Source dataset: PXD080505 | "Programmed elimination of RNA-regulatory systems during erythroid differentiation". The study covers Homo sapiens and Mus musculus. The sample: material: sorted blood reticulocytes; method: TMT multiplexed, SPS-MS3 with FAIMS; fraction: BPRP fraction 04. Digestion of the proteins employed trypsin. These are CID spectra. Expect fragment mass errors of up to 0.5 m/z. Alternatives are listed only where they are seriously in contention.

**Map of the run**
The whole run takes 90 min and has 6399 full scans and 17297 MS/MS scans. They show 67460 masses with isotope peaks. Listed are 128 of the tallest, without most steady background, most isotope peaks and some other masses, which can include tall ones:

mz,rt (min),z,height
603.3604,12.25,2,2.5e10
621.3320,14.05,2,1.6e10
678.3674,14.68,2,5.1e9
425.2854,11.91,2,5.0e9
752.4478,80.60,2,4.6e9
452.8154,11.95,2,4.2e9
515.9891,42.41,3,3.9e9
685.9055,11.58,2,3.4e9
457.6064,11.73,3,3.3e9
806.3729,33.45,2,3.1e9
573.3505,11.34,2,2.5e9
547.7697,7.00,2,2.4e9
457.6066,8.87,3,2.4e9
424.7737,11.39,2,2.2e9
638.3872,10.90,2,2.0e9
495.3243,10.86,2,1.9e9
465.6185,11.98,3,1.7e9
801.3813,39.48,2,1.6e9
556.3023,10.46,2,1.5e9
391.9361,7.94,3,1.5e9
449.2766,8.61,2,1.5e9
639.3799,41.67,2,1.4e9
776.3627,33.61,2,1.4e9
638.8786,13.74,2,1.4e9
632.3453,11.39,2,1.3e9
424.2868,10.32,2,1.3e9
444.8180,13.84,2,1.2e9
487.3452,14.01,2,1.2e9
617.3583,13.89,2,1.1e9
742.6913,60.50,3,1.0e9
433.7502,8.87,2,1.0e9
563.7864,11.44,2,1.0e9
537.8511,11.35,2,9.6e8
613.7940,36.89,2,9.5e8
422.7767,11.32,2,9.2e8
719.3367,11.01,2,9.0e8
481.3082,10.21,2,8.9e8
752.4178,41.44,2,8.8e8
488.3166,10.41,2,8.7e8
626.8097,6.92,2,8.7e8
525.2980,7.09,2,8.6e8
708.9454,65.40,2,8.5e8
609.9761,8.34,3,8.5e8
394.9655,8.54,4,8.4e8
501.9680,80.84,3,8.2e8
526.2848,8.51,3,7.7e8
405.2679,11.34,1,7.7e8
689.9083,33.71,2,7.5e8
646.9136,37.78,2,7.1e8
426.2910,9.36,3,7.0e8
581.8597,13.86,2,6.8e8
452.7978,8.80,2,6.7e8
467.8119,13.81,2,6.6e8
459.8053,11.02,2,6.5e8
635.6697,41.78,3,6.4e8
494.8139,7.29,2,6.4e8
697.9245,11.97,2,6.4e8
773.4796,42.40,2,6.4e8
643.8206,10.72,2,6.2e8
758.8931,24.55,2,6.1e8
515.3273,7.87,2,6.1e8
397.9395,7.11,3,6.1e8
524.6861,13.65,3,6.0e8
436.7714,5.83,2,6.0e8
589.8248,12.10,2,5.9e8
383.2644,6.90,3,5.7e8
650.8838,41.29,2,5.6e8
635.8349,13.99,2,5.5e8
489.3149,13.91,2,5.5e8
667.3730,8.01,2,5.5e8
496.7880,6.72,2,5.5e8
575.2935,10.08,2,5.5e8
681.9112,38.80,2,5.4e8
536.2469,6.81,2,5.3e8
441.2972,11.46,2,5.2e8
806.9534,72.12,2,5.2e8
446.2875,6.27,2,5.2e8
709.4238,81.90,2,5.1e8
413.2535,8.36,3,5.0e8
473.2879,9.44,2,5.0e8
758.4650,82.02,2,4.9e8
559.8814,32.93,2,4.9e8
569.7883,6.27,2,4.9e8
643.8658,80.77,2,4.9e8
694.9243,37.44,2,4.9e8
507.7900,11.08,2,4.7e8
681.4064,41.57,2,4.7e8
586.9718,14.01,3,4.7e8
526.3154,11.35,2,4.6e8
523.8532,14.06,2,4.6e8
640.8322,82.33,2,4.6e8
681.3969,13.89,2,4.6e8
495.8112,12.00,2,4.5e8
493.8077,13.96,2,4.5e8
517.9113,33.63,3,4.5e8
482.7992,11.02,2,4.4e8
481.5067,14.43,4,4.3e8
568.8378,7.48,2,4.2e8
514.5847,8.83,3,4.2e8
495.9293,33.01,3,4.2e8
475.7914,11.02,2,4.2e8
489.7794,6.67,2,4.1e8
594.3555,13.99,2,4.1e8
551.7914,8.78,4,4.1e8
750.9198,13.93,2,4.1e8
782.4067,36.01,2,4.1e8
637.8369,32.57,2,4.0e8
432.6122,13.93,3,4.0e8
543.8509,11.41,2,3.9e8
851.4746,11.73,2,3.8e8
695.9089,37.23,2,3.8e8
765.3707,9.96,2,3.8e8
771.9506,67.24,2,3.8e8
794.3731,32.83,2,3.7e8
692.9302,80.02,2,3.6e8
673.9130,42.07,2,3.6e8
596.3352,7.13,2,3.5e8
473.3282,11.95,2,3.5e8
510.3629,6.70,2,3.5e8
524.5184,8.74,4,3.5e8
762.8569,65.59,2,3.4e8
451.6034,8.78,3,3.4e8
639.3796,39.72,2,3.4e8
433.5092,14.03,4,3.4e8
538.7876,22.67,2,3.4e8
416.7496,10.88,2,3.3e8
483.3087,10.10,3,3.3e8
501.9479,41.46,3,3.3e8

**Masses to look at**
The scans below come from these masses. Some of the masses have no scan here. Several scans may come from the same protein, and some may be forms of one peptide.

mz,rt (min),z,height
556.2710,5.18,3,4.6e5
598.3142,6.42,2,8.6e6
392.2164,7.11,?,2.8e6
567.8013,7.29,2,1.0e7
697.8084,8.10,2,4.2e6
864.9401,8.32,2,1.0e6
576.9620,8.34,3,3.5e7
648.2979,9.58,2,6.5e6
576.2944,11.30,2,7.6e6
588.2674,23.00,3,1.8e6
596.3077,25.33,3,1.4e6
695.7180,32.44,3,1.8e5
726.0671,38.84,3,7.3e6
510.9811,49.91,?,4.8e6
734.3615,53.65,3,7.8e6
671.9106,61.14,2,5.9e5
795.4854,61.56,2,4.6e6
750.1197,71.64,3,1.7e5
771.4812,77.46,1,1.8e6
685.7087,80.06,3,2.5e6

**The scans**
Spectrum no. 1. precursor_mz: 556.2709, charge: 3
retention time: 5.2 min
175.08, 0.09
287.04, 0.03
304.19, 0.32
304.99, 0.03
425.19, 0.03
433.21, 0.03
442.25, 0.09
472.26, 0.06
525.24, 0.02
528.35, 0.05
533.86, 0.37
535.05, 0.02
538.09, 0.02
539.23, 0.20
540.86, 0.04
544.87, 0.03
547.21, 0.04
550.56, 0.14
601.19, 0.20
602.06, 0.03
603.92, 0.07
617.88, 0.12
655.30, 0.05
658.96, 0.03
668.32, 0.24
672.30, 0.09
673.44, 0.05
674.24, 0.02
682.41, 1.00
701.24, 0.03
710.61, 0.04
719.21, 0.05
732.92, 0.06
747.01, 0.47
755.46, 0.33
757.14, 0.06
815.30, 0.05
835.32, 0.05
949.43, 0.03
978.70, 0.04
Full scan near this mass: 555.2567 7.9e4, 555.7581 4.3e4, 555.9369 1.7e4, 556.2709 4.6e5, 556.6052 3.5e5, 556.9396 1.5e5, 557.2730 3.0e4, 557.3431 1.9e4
Best candidate: (+229.16)-QNEAYNREEER (confidence 0.99)
From: Receptor-interacting serine/threonine-protein kinase 1 (Ripk1, Q60855)
Fragment ions: b9++ at 682.41; b10++ at 747.01; y8++ at 533.86; y2 at 304.19; b3 at 601.19; parent-H2O+++ at 550.56; b8++ at 617.88; b4 at 672.30; y1 at 175.08; b2 at 472.26; b5 at 835.32; b4 isotope at 673.44; y6-NH3 at 815.30; y3 at 433.21; y5-NH3 at 701.24; b6 at 949.43; b3 isotope at 602.06

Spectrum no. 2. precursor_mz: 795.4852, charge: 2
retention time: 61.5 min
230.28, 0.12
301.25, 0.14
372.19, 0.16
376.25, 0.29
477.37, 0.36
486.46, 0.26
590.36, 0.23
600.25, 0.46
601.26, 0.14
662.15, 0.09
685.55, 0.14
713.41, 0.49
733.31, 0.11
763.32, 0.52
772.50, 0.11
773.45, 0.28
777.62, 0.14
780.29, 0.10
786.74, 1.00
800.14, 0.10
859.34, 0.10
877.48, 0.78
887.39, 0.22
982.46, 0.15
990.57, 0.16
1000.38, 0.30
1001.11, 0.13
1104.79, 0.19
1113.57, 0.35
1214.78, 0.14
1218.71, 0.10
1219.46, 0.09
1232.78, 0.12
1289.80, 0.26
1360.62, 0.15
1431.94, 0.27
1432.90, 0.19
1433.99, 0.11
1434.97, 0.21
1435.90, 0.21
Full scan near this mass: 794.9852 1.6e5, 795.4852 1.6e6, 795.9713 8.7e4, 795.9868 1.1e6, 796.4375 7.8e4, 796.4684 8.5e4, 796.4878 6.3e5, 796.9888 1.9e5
Best candidate: (+229.16)-AANNISSLLTK(+229.16) (confidence 0.99)
From: tRNA (guanine(6)-N(2))-methyltransferase THUMP3 (Thumpd3, P97770)
Fragment ions: parent-H2O++ at 786.74; y6 at 877.48; b5 at 713.41; b4 at 600.25; y2 at 477.37; b9 at 1113.57; b8 at 1000.38; y1 at 376.25; y5-NH3 at 773.45; y10 at 1289.80; y3 at 590.36; b7 at 887.39; y8 at 1104.79; y7 at 990.57; b2 at 372.19; b8-H2O at 982.46; b1 at 301.25; b4 isotope at 601.26; b10 at 1214.78; y5-H2O at 772.50; y9 at 1218.71

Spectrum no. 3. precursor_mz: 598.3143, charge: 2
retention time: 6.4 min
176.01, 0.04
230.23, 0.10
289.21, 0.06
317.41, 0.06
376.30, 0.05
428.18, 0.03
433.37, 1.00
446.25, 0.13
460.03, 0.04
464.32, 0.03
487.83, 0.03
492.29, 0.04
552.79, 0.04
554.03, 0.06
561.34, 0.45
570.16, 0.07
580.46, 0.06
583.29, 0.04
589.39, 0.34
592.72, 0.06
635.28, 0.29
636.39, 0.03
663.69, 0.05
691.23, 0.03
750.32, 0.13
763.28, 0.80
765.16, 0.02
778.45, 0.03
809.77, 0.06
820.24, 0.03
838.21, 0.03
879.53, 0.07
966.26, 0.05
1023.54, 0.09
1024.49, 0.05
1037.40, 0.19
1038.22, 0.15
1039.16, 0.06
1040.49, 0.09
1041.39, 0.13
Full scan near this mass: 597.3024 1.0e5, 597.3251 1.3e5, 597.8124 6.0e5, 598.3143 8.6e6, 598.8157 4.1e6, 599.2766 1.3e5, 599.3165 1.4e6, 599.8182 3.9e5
Best candidate: (+229.16)-SEDSDGK(+229.16) (confidence 0.98)
From: HECT domain E3 ubiquitin protein ligase 4 (Hectd4, E9Q2E4)
Fragment ions: y2 at 433.37; b5 at 763.28; b3 at 561.34; parent-H2O++ at 589.39; y4 at 635.28; y5 at 750.32; b2 at 446.25; y6 at 879.53; b1 at 317.41; a1 at 289.21; y1 at 376.30; b2-H2O at 428.18; b6 at 820.24; y4 isotope at 636.39

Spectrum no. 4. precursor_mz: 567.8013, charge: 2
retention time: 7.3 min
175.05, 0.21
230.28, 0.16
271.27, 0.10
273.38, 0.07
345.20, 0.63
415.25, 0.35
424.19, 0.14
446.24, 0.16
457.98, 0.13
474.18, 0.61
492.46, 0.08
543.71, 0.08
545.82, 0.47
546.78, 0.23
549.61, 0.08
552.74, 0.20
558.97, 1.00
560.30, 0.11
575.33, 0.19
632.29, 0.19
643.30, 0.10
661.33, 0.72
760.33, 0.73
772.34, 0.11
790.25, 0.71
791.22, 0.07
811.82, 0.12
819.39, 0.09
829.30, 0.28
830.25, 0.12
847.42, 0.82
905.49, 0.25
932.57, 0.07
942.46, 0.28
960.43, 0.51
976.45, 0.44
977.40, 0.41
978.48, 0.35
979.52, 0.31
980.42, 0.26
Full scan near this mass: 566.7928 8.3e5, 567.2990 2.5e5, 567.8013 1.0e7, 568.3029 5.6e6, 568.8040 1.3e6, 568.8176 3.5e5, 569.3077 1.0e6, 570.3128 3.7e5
Best candidate: (+229.16)-DETGQSLR (confidence 0.99)
From: tRNA (guanine(6)-N(2))-methyltransferase THUMP3 (Thumpd3, P97770)
Fragment ions: parent-H2O++ at 558.97; b6 at 847.42; b5 at 760.33; y6 at 661.33; y7 at 790.25; b1 at 345.20; b2 at 474.18; b7 at 960.43; b6-H2O at 829.30; b7-H2O at 942.46; y1 at 175.05; b4 at 632.29; b3 at 575.33; a2 at 446.24; b6-H2O isotope at 830.25; y5 at 560.30; y7-H2O at 772.34; y6-H2O at 643.30; a6 at 819.39; y7 isotope at 791.22; a7 at 932.57

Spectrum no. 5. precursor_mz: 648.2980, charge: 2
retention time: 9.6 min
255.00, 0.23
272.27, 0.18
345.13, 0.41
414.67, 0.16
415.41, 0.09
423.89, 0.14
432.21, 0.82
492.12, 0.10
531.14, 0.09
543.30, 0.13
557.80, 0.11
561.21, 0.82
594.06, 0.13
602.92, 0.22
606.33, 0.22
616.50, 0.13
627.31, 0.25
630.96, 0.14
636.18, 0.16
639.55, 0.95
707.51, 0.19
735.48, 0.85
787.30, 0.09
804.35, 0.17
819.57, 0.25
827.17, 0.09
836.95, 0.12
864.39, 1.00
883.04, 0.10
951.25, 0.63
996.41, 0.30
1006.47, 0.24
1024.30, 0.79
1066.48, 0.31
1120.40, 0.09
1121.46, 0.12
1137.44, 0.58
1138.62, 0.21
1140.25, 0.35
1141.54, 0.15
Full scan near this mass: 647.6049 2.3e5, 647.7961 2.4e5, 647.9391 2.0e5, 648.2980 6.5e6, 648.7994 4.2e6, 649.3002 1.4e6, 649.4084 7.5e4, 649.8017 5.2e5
Best candidate: (+229.16)-DFNEEC(+57.02)PR (confidence 0.99)
From: Scaffold protein ILK (Ilk, O55222)
Fragment ions: b5 at 864.39; parent-H2O++ at 639.55; b4 at 735.48; y4 at 561.21; y3 at 432.21; b6 at 1024.30; y7 at 951.25; b1 at 345.13; a6 at 996.41; b6-H2O at 1006.47; b3 at 606.33; y2 at 272.27; y6 at 804.35; y4-H2O at 543.30; b7 at 1121.46; b2 at 492.12; y6-NH3 at 787.30

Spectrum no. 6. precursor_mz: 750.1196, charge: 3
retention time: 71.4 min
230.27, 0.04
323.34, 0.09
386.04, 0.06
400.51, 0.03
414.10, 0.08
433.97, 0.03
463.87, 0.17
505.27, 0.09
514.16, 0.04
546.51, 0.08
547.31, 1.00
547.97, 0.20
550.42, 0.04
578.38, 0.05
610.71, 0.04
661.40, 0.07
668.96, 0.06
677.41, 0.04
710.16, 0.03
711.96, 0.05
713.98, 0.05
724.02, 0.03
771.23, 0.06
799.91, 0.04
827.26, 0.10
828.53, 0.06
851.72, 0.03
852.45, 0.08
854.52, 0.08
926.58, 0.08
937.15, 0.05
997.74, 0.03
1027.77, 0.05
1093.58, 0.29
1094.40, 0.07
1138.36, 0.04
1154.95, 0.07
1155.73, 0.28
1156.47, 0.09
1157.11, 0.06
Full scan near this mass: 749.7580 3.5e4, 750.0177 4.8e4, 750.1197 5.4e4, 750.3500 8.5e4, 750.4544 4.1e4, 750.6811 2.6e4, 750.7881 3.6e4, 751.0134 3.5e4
Best candidate: (+229.16)-IAVSNIVTQPPQPGAIGK(+229.16) (confidence 0.90)
From: Trafficking protein particle complex 8 (Trappc8, A0A286YCX6)
Fragment ions: y9++ at 547.31; y9 at 1093.58; b9 at 1155.73; b7++ at 463.87; b6 at 827.26; b15++ at 852.45; b7 at 926.58; b2 at 414.10; y3 at 546.51; y9 isotope at 1094.40; y6 at 771.23; b9++ at 578.38; b17++ at 937.15; b8 at 1027.77

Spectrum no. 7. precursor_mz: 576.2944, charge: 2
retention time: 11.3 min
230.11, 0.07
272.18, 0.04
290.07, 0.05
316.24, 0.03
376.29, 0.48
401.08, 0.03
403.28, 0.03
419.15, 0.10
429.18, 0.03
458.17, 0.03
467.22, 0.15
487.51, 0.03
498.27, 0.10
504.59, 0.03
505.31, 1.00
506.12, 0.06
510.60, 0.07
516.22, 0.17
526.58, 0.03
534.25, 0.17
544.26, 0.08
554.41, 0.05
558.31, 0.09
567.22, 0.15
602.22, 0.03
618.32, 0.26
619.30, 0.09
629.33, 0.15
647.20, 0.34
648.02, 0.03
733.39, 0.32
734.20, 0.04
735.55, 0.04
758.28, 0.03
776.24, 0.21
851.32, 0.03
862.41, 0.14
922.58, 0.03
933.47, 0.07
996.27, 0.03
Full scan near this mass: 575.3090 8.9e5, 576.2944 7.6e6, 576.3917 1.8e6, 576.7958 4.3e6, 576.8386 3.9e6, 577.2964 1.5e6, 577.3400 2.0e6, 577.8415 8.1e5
Best candidate: MSAEDIEK(+229.16) (confidence 0.99)
From: Malignant T-cell-amplified sequence 1 (Mcts1, Q9DB27) (or a close relative)
Fragment ions: y2 at 505.31; y1 at 376.29; b6 at 647.20; y4 at 733.39; y3 at 618.32; b7 at 776.24; b5 at 534.25; b5-H2O at 516.22; b6-H2O at 629.33; parent-H2O++ at 567.22; y6++ at 467.22; y5 at 862.41; b4 at 419.15; y3 isotope at 619.30; y6 at 933.47; b3 at 290.07; y4 isotope at 734.20; b3-H2O at 272.18; b6 isotope at 648.02; b7-H2O at 758.28; b4-H2O at 401.08

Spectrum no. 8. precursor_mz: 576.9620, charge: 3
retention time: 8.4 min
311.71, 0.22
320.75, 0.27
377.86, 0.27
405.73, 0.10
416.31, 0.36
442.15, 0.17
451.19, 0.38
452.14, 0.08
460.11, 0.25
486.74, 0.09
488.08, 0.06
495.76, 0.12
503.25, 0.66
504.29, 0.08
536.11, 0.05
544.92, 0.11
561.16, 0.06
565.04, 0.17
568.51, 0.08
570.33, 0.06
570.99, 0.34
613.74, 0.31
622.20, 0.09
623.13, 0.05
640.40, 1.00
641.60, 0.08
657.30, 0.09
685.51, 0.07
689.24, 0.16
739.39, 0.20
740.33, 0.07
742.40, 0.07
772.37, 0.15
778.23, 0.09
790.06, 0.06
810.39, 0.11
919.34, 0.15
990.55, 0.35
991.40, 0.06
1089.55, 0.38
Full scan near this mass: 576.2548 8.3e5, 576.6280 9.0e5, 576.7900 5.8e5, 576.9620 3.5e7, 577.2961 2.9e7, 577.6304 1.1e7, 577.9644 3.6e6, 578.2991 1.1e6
Best candidate: (+229.16)-EEGGSTEAVHSGLAR (confidence 0.99)
From: HECT domain E3 ubiquitin protein ligase 4 (Hectd4, E9Q2E4)
Fragment ions: y6 at 640.40; y5 at 503.25; b9 at 1089.55; b7-H2O++ at 451.19; y4 at 416.31; b8 at 990.55; parent-H2O+++ at 570.99; b10++ at 613.74; y6++ at 320.75; b7++ or a2 at 460.11; y7 at 739.39; b5 at 689.24; b7 at 919.34; b6-H2O at 772.37; b8++ at 495.76; y8 at 810.39; y8++ at 405.73; b11++ at 657.30; b14++ at 778.23; y6-H2O at 622.20; b8-H2O++ at 486.74; y6 isotope at 641.60; y5 isotope at 504.29; b13++ at 742.40; y7 isotope at 740.33; b2 at 488.08; b8 isotope at 991.40

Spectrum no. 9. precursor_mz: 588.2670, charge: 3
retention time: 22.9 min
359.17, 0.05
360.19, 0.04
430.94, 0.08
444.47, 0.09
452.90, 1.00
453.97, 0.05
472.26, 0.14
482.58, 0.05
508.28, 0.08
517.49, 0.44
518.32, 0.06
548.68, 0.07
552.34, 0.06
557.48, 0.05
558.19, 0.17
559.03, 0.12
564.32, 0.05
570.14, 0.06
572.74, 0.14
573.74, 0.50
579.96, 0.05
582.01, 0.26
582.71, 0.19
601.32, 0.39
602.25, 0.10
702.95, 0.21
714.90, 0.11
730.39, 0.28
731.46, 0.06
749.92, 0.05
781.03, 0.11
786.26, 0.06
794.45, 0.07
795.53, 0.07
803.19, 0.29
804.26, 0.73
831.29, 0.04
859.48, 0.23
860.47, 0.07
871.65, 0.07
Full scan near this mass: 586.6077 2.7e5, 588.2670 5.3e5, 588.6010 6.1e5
Best candidate: unassigned

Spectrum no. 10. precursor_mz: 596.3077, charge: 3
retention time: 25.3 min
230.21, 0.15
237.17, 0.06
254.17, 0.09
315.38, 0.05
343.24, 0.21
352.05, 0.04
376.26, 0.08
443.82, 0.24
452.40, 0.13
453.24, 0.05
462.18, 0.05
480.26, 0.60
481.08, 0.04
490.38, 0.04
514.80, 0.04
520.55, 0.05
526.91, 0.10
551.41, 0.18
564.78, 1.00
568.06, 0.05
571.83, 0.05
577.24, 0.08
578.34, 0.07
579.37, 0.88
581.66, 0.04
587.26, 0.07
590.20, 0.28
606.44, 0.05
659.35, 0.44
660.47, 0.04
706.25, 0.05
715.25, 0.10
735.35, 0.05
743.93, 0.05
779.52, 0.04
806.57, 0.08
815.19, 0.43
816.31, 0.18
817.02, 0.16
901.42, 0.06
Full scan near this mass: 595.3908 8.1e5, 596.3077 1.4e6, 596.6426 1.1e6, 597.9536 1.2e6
Best candidate: (+229.16)-ASGVDIEEETEK(+229.16), carrying a sodium ion in place of a proton (+21.982 Da) at an undetermined site (confidence 0.90)
From: NFX1-type zinc finger-containing protein 1 (Znfx1, Q8R151)
Fragment ions: y7++ at 564.78; b5 at 659.35; parent-H2O+++ at 590.20; y5++ at 443.82; b8++ at 526.91; y1 at 376.26; b7 at 901.42; b11++ at 706.25; y3 at 606.44; y4 at 735.35; y11++ at 743.93; b5 isotope at 660.47

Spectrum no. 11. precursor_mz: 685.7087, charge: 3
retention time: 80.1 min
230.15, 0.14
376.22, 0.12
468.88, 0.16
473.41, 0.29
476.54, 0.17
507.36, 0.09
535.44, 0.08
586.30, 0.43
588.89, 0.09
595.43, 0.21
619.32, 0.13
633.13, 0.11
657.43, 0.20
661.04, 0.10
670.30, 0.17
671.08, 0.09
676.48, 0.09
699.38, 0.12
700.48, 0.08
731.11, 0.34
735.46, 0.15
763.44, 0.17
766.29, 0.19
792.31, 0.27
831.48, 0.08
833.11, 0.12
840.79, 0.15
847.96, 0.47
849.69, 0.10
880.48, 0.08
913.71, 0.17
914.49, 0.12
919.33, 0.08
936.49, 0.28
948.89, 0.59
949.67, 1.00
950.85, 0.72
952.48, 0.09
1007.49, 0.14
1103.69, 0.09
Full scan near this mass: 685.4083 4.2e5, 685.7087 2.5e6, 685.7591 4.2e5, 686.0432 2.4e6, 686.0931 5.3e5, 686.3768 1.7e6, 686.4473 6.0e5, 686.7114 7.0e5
Best candidate: (+229.16)-MYAPAWVAPEALQK(+229.16) + a sodium ion in place of a proton (+21.982 Da) (site open) (confidence 0.90)
From: Scaffold protein ILK (Ilk, O55222)
Fragment ions: b6 at 949.67; b6 isotope at 950.85; y13++ at 847.96; y11++ at 731.11; y6 at 936.49; b3 at 595.43; y12++ at 766.29; b5 at 763.44; y6++ at 468.88; a5 at 735.46; b13++ at 840.79; y7 at 1007.49; y1 at 376.22; b13-H2O++ at 831.48; y6-NH3 at 919.33

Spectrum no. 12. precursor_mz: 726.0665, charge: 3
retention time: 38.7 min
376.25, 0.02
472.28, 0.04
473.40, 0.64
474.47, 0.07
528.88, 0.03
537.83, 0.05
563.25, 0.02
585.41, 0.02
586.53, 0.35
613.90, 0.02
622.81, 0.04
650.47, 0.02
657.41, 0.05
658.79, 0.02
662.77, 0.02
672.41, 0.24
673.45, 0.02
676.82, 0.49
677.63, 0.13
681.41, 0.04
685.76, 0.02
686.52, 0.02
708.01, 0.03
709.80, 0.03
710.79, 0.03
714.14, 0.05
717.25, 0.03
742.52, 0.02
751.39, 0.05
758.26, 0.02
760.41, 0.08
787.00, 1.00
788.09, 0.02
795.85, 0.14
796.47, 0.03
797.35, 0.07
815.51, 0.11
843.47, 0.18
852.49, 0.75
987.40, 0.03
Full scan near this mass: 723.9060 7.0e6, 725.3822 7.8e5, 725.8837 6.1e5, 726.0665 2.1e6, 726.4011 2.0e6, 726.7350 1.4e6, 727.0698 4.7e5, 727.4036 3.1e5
Best candidate: (+229.16)-SPDSSNVASSTVGTALPK(+229.16) (confidence 0.90)
From: HECT domain E3 ubiquitin protein ligase 4 (Hectd4, E9Q2E4)
Fragment ions: b15-H2O++ at 787.00; b16++ at 852.49; y2 at 473.40; y3 at 586.53; b12-H2O++ at 672.41; b16-H2O++ at 843.47; b15++ at 795.85; y6 at 815.51; b14++ at 760.41; y2 isotope at 474.47; y4 at 657.41; b9++ at 537.83; b12++ at 681.41; b13++ at 709.80; b8 at 987.40; y1 at 376.25

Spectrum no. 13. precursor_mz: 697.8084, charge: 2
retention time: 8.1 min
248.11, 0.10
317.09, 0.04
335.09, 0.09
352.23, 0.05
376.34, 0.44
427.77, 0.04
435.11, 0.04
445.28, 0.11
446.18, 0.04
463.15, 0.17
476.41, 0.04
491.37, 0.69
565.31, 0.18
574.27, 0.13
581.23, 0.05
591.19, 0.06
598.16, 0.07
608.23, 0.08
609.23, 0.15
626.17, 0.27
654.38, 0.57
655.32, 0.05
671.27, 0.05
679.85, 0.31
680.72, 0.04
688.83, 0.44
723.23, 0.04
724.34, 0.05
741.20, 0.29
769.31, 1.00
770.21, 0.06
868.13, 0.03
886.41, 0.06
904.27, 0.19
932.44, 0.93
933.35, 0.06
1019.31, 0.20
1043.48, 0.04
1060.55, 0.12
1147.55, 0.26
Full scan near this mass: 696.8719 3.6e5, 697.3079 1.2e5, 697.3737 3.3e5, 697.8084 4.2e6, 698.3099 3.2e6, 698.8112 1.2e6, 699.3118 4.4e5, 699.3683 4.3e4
Best candidate: C(+57.02)SSQYDYDK(+229.16) (confidence 0.99)
From: HECT domain E3 ubiquitin protein ligase 4 (Hectd4, E9Q2E4)
Fragment ions: y4 at 769.31; y5 at 932.44; y2 at 491.37; y3 at 654.38; parent-H2O++ at 688.83; y1 at 376.34; b6 at 741.20; b5 at 626.17; y7 at 1147.55; b8 at 1019.31; b7 at 904.27; y7-H2O++ at 565.31; b4 at 463.15; b5-NH3 at 609.23; y7++ at 574.27; y6 at 1060.55; b4-H2O at 445.28; b2 at 248.11; b3 at 335.09; b5-H2O at 608.23; a5 at 598.16; y5 isotope at 933.35; b7-H2O at 886.41; y4 isotope at 770.21; y3 isotope at 655.32; b6-NH3 at 724.34; a4 at 435.11; b6-H2O at 723.23; b3-H2O at 317.09; y6-NH3 at 1043.48

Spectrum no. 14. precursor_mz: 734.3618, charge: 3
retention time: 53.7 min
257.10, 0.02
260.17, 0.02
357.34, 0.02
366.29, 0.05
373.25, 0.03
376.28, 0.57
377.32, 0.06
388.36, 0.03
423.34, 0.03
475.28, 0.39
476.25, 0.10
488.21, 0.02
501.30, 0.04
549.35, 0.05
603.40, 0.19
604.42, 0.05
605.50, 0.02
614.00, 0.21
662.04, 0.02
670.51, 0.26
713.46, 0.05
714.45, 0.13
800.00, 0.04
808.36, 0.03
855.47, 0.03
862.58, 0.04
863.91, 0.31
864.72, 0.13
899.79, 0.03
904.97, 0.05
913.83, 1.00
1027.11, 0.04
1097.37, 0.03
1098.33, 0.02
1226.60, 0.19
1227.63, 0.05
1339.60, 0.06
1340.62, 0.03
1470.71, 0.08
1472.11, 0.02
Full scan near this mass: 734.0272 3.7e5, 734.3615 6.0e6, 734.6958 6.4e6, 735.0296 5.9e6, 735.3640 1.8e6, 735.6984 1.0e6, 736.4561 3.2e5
Best candidate: NPGVGNGDDEAAELMQQVK(+229.16) (confidence 0.90)
From: Microtubule-associated protein RP/EB family member 1 (Mapre1, Q61166)
Fragment ions: b18++ at 913.83; y1 at 376.28; y2 at 475.28; b17++ at 863.91; b14++ at 670.51; b13++ at 614.00; b13 at 1226.60; y3 at 603.40; y4-NH3 at 714.45; y2 isotope at 476.25; b15 at 1470.71; y1 isotope at 377.32; b14 at 1339.60; y4-H2O at 713.46; b13 isotope at 1227.63; y4++ at 366.29; b12++ at 549.35; y3 isotope at 604.42; b16++ at 800.00; y5 at 862.58; b14 isotope at 1340.62; b9-H2O at 808.36; b12 at 1097.37

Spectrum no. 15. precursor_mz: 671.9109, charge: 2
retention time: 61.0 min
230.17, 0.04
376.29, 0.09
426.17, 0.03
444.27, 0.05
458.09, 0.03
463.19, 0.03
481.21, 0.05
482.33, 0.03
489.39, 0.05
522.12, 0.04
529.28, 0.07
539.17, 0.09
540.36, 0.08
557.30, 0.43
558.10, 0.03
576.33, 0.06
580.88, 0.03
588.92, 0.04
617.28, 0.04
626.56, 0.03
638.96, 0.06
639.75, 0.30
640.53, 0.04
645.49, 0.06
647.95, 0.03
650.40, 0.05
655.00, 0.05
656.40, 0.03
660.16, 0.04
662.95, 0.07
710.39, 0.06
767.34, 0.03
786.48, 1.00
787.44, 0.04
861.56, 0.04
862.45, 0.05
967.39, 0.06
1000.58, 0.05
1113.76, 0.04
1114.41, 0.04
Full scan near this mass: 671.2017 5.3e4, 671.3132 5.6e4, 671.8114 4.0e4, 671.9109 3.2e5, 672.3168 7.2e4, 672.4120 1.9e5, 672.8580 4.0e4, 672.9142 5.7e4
Best candidate: TQIDVPLSLK(+229.16) (confidence 0.99)
From: Receptor-interacting serine/threonine-protein kinase 1 (Ripk1, Q60855)
Fragment ions: y5 at 786.48; b5 at 557.30; b5-H2O at 539.17; y1 at 376.29; parent-H2O++ at 662.95; a5 at 529.28; b9 at 967.39; y3 at 576.33; y2 at 489.39; y7 at 1000.58; b2 at 230.17; y5 isotope at 787.44; y8 at 1113.76; b4 at 458.09; b7 at 767.34; b5 isotope at 558.10

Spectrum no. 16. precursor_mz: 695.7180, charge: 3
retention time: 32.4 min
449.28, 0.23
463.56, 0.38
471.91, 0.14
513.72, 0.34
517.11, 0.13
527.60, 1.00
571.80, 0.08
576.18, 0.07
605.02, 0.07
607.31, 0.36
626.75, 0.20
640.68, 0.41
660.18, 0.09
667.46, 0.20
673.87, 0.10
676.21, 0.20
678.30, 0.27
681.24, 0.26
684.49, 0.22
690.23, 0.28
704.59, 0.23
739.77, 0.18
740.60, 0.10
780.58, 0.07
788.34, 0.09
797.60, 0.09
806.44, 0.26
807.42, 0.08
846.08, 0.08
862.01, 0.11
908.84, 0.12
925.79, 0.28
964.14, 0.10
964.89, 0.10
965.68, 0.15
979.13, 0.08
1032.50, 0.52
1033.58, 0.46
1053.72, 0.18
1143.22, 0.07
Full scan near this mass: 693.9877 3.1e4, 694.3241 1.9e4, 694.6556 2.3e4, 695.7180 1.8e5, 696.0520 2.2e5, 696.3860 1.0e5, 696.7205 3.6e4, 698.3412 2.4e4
Best candidate: (+229.16)-RQGLLQQPEQAPFTSR (confidence 0.99)
From: HECT domain E3 ubiquitin protein ligase 4 (Hectd4, E9Q2E4)
Fragment ions: b7++ at 527.60; y9 at 1032.50; b9++ at 640.68; b6++ at 463.56; y5 at 607.31; y6 at 678.30; y7 at 806.44; b10++ at 704.59; b4 at 684.49; b4-NH3 at 667.46; b7 at 1053.72; y9++ at 517.11; b13++ at 862.01; b12++ or y7-H2O at 788.34; b5 at 797.60; y7 isotope at 807.42; y10-H2O++ at 571.80; b5-NH3 at 780.58; b8++ at 576.18

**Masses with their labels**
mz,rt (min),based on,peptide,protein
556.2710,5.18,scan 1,(+229.16)-QNEAYNREEER,Ripk1
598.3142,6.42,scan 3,(+229.16)-SEDSDGK(+229.16),Hectd4
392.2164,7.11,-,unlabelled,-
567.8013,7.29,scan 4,(+229.16)-DETGQSLR,Thumpd3
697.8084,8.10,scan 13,C(+57.02)SSQYDYDK(+229.16),Hectd4
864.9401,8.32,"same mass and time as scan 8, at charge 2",(+229.16)-EEGGSTEAVHSGLAR,Hectd4
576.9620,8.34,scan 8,(+229.16)-EEGGSTEAVHSGLAR,Hectd4
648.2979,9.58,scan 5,(+229.16)-DFNEEC(+57.02)PR,Ilk
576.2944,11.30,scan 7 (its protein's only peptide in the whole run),MSAEDIEK(+229.16),Mcts1 (or a close relative) (rests on one peptide)
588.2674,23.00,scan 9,unlabelled,-
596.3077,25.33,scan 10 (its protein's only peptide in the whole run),(+229.16)-ASGVDIEEETEK(+229.16) + a sodium ion in place of a proton (+21.982 Da) (site open),Znfx1 (rests on one peptide)
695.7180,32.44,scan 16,(+229.16)-RQGLLQQPEQAPFTSR,Hectd4
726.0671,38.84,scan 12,(+229.16)-SPDSSNVASSTVGTALPK(+229.16),Hectd4
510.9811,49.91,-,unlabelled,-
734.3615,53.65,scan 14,NPGVGNGDDEAAELMQQVK(+229.16),Mapre1
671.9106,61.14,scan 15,TQIDVPLSLK(+229.16),Ripk1
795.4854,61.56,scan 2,(+229.16)-AANNISSLLTK(+229.16),Thumpd3
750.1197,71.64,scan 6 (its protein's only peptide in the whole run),(+229.16)-IAVSNIVTQPPQPGAIGK(+229.16),Trappc8 (rests on one peptide)
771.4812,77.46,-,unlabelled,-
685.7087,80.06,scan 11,"(+229.16)-MYAPAWVAPEALQK(+229.16), carrying a sodium ion in place of a proton (+21.982 Da) at an undetermined site",Ilk

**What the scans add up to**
- Scans 1 and 15: 2 peptides of Receptor-interacting serine/threonine-protein kinase 1 (Ripk1, Q60855). These scans cover residues 106-115 and 400-410 of its 656 residues.
- Scans 2 and 4: 2 peptides of tRNA (guanine(6)-N(2))-methyltransferase THUMP3 (Thumpd3, P97770). These scans cover residues 212-219 and 361-371 of its 505 residues.
- Scans 3, 8, 12, 13 and 16: 5 peptides of HECT domain E3 ubiquitin protein ligase 4 (Hectd4, E9Q2E4). These scans cover residues 132-147, 1102-1110, 1763-1777, 2765-2782 and 3132-3138 of its 4418 residues.
- Scans 5 and 11: 2 peptides of Scaffold protein ILK (Ilk, O55222). These scans cover residues 234-241 and 350-363 of its 452 residues.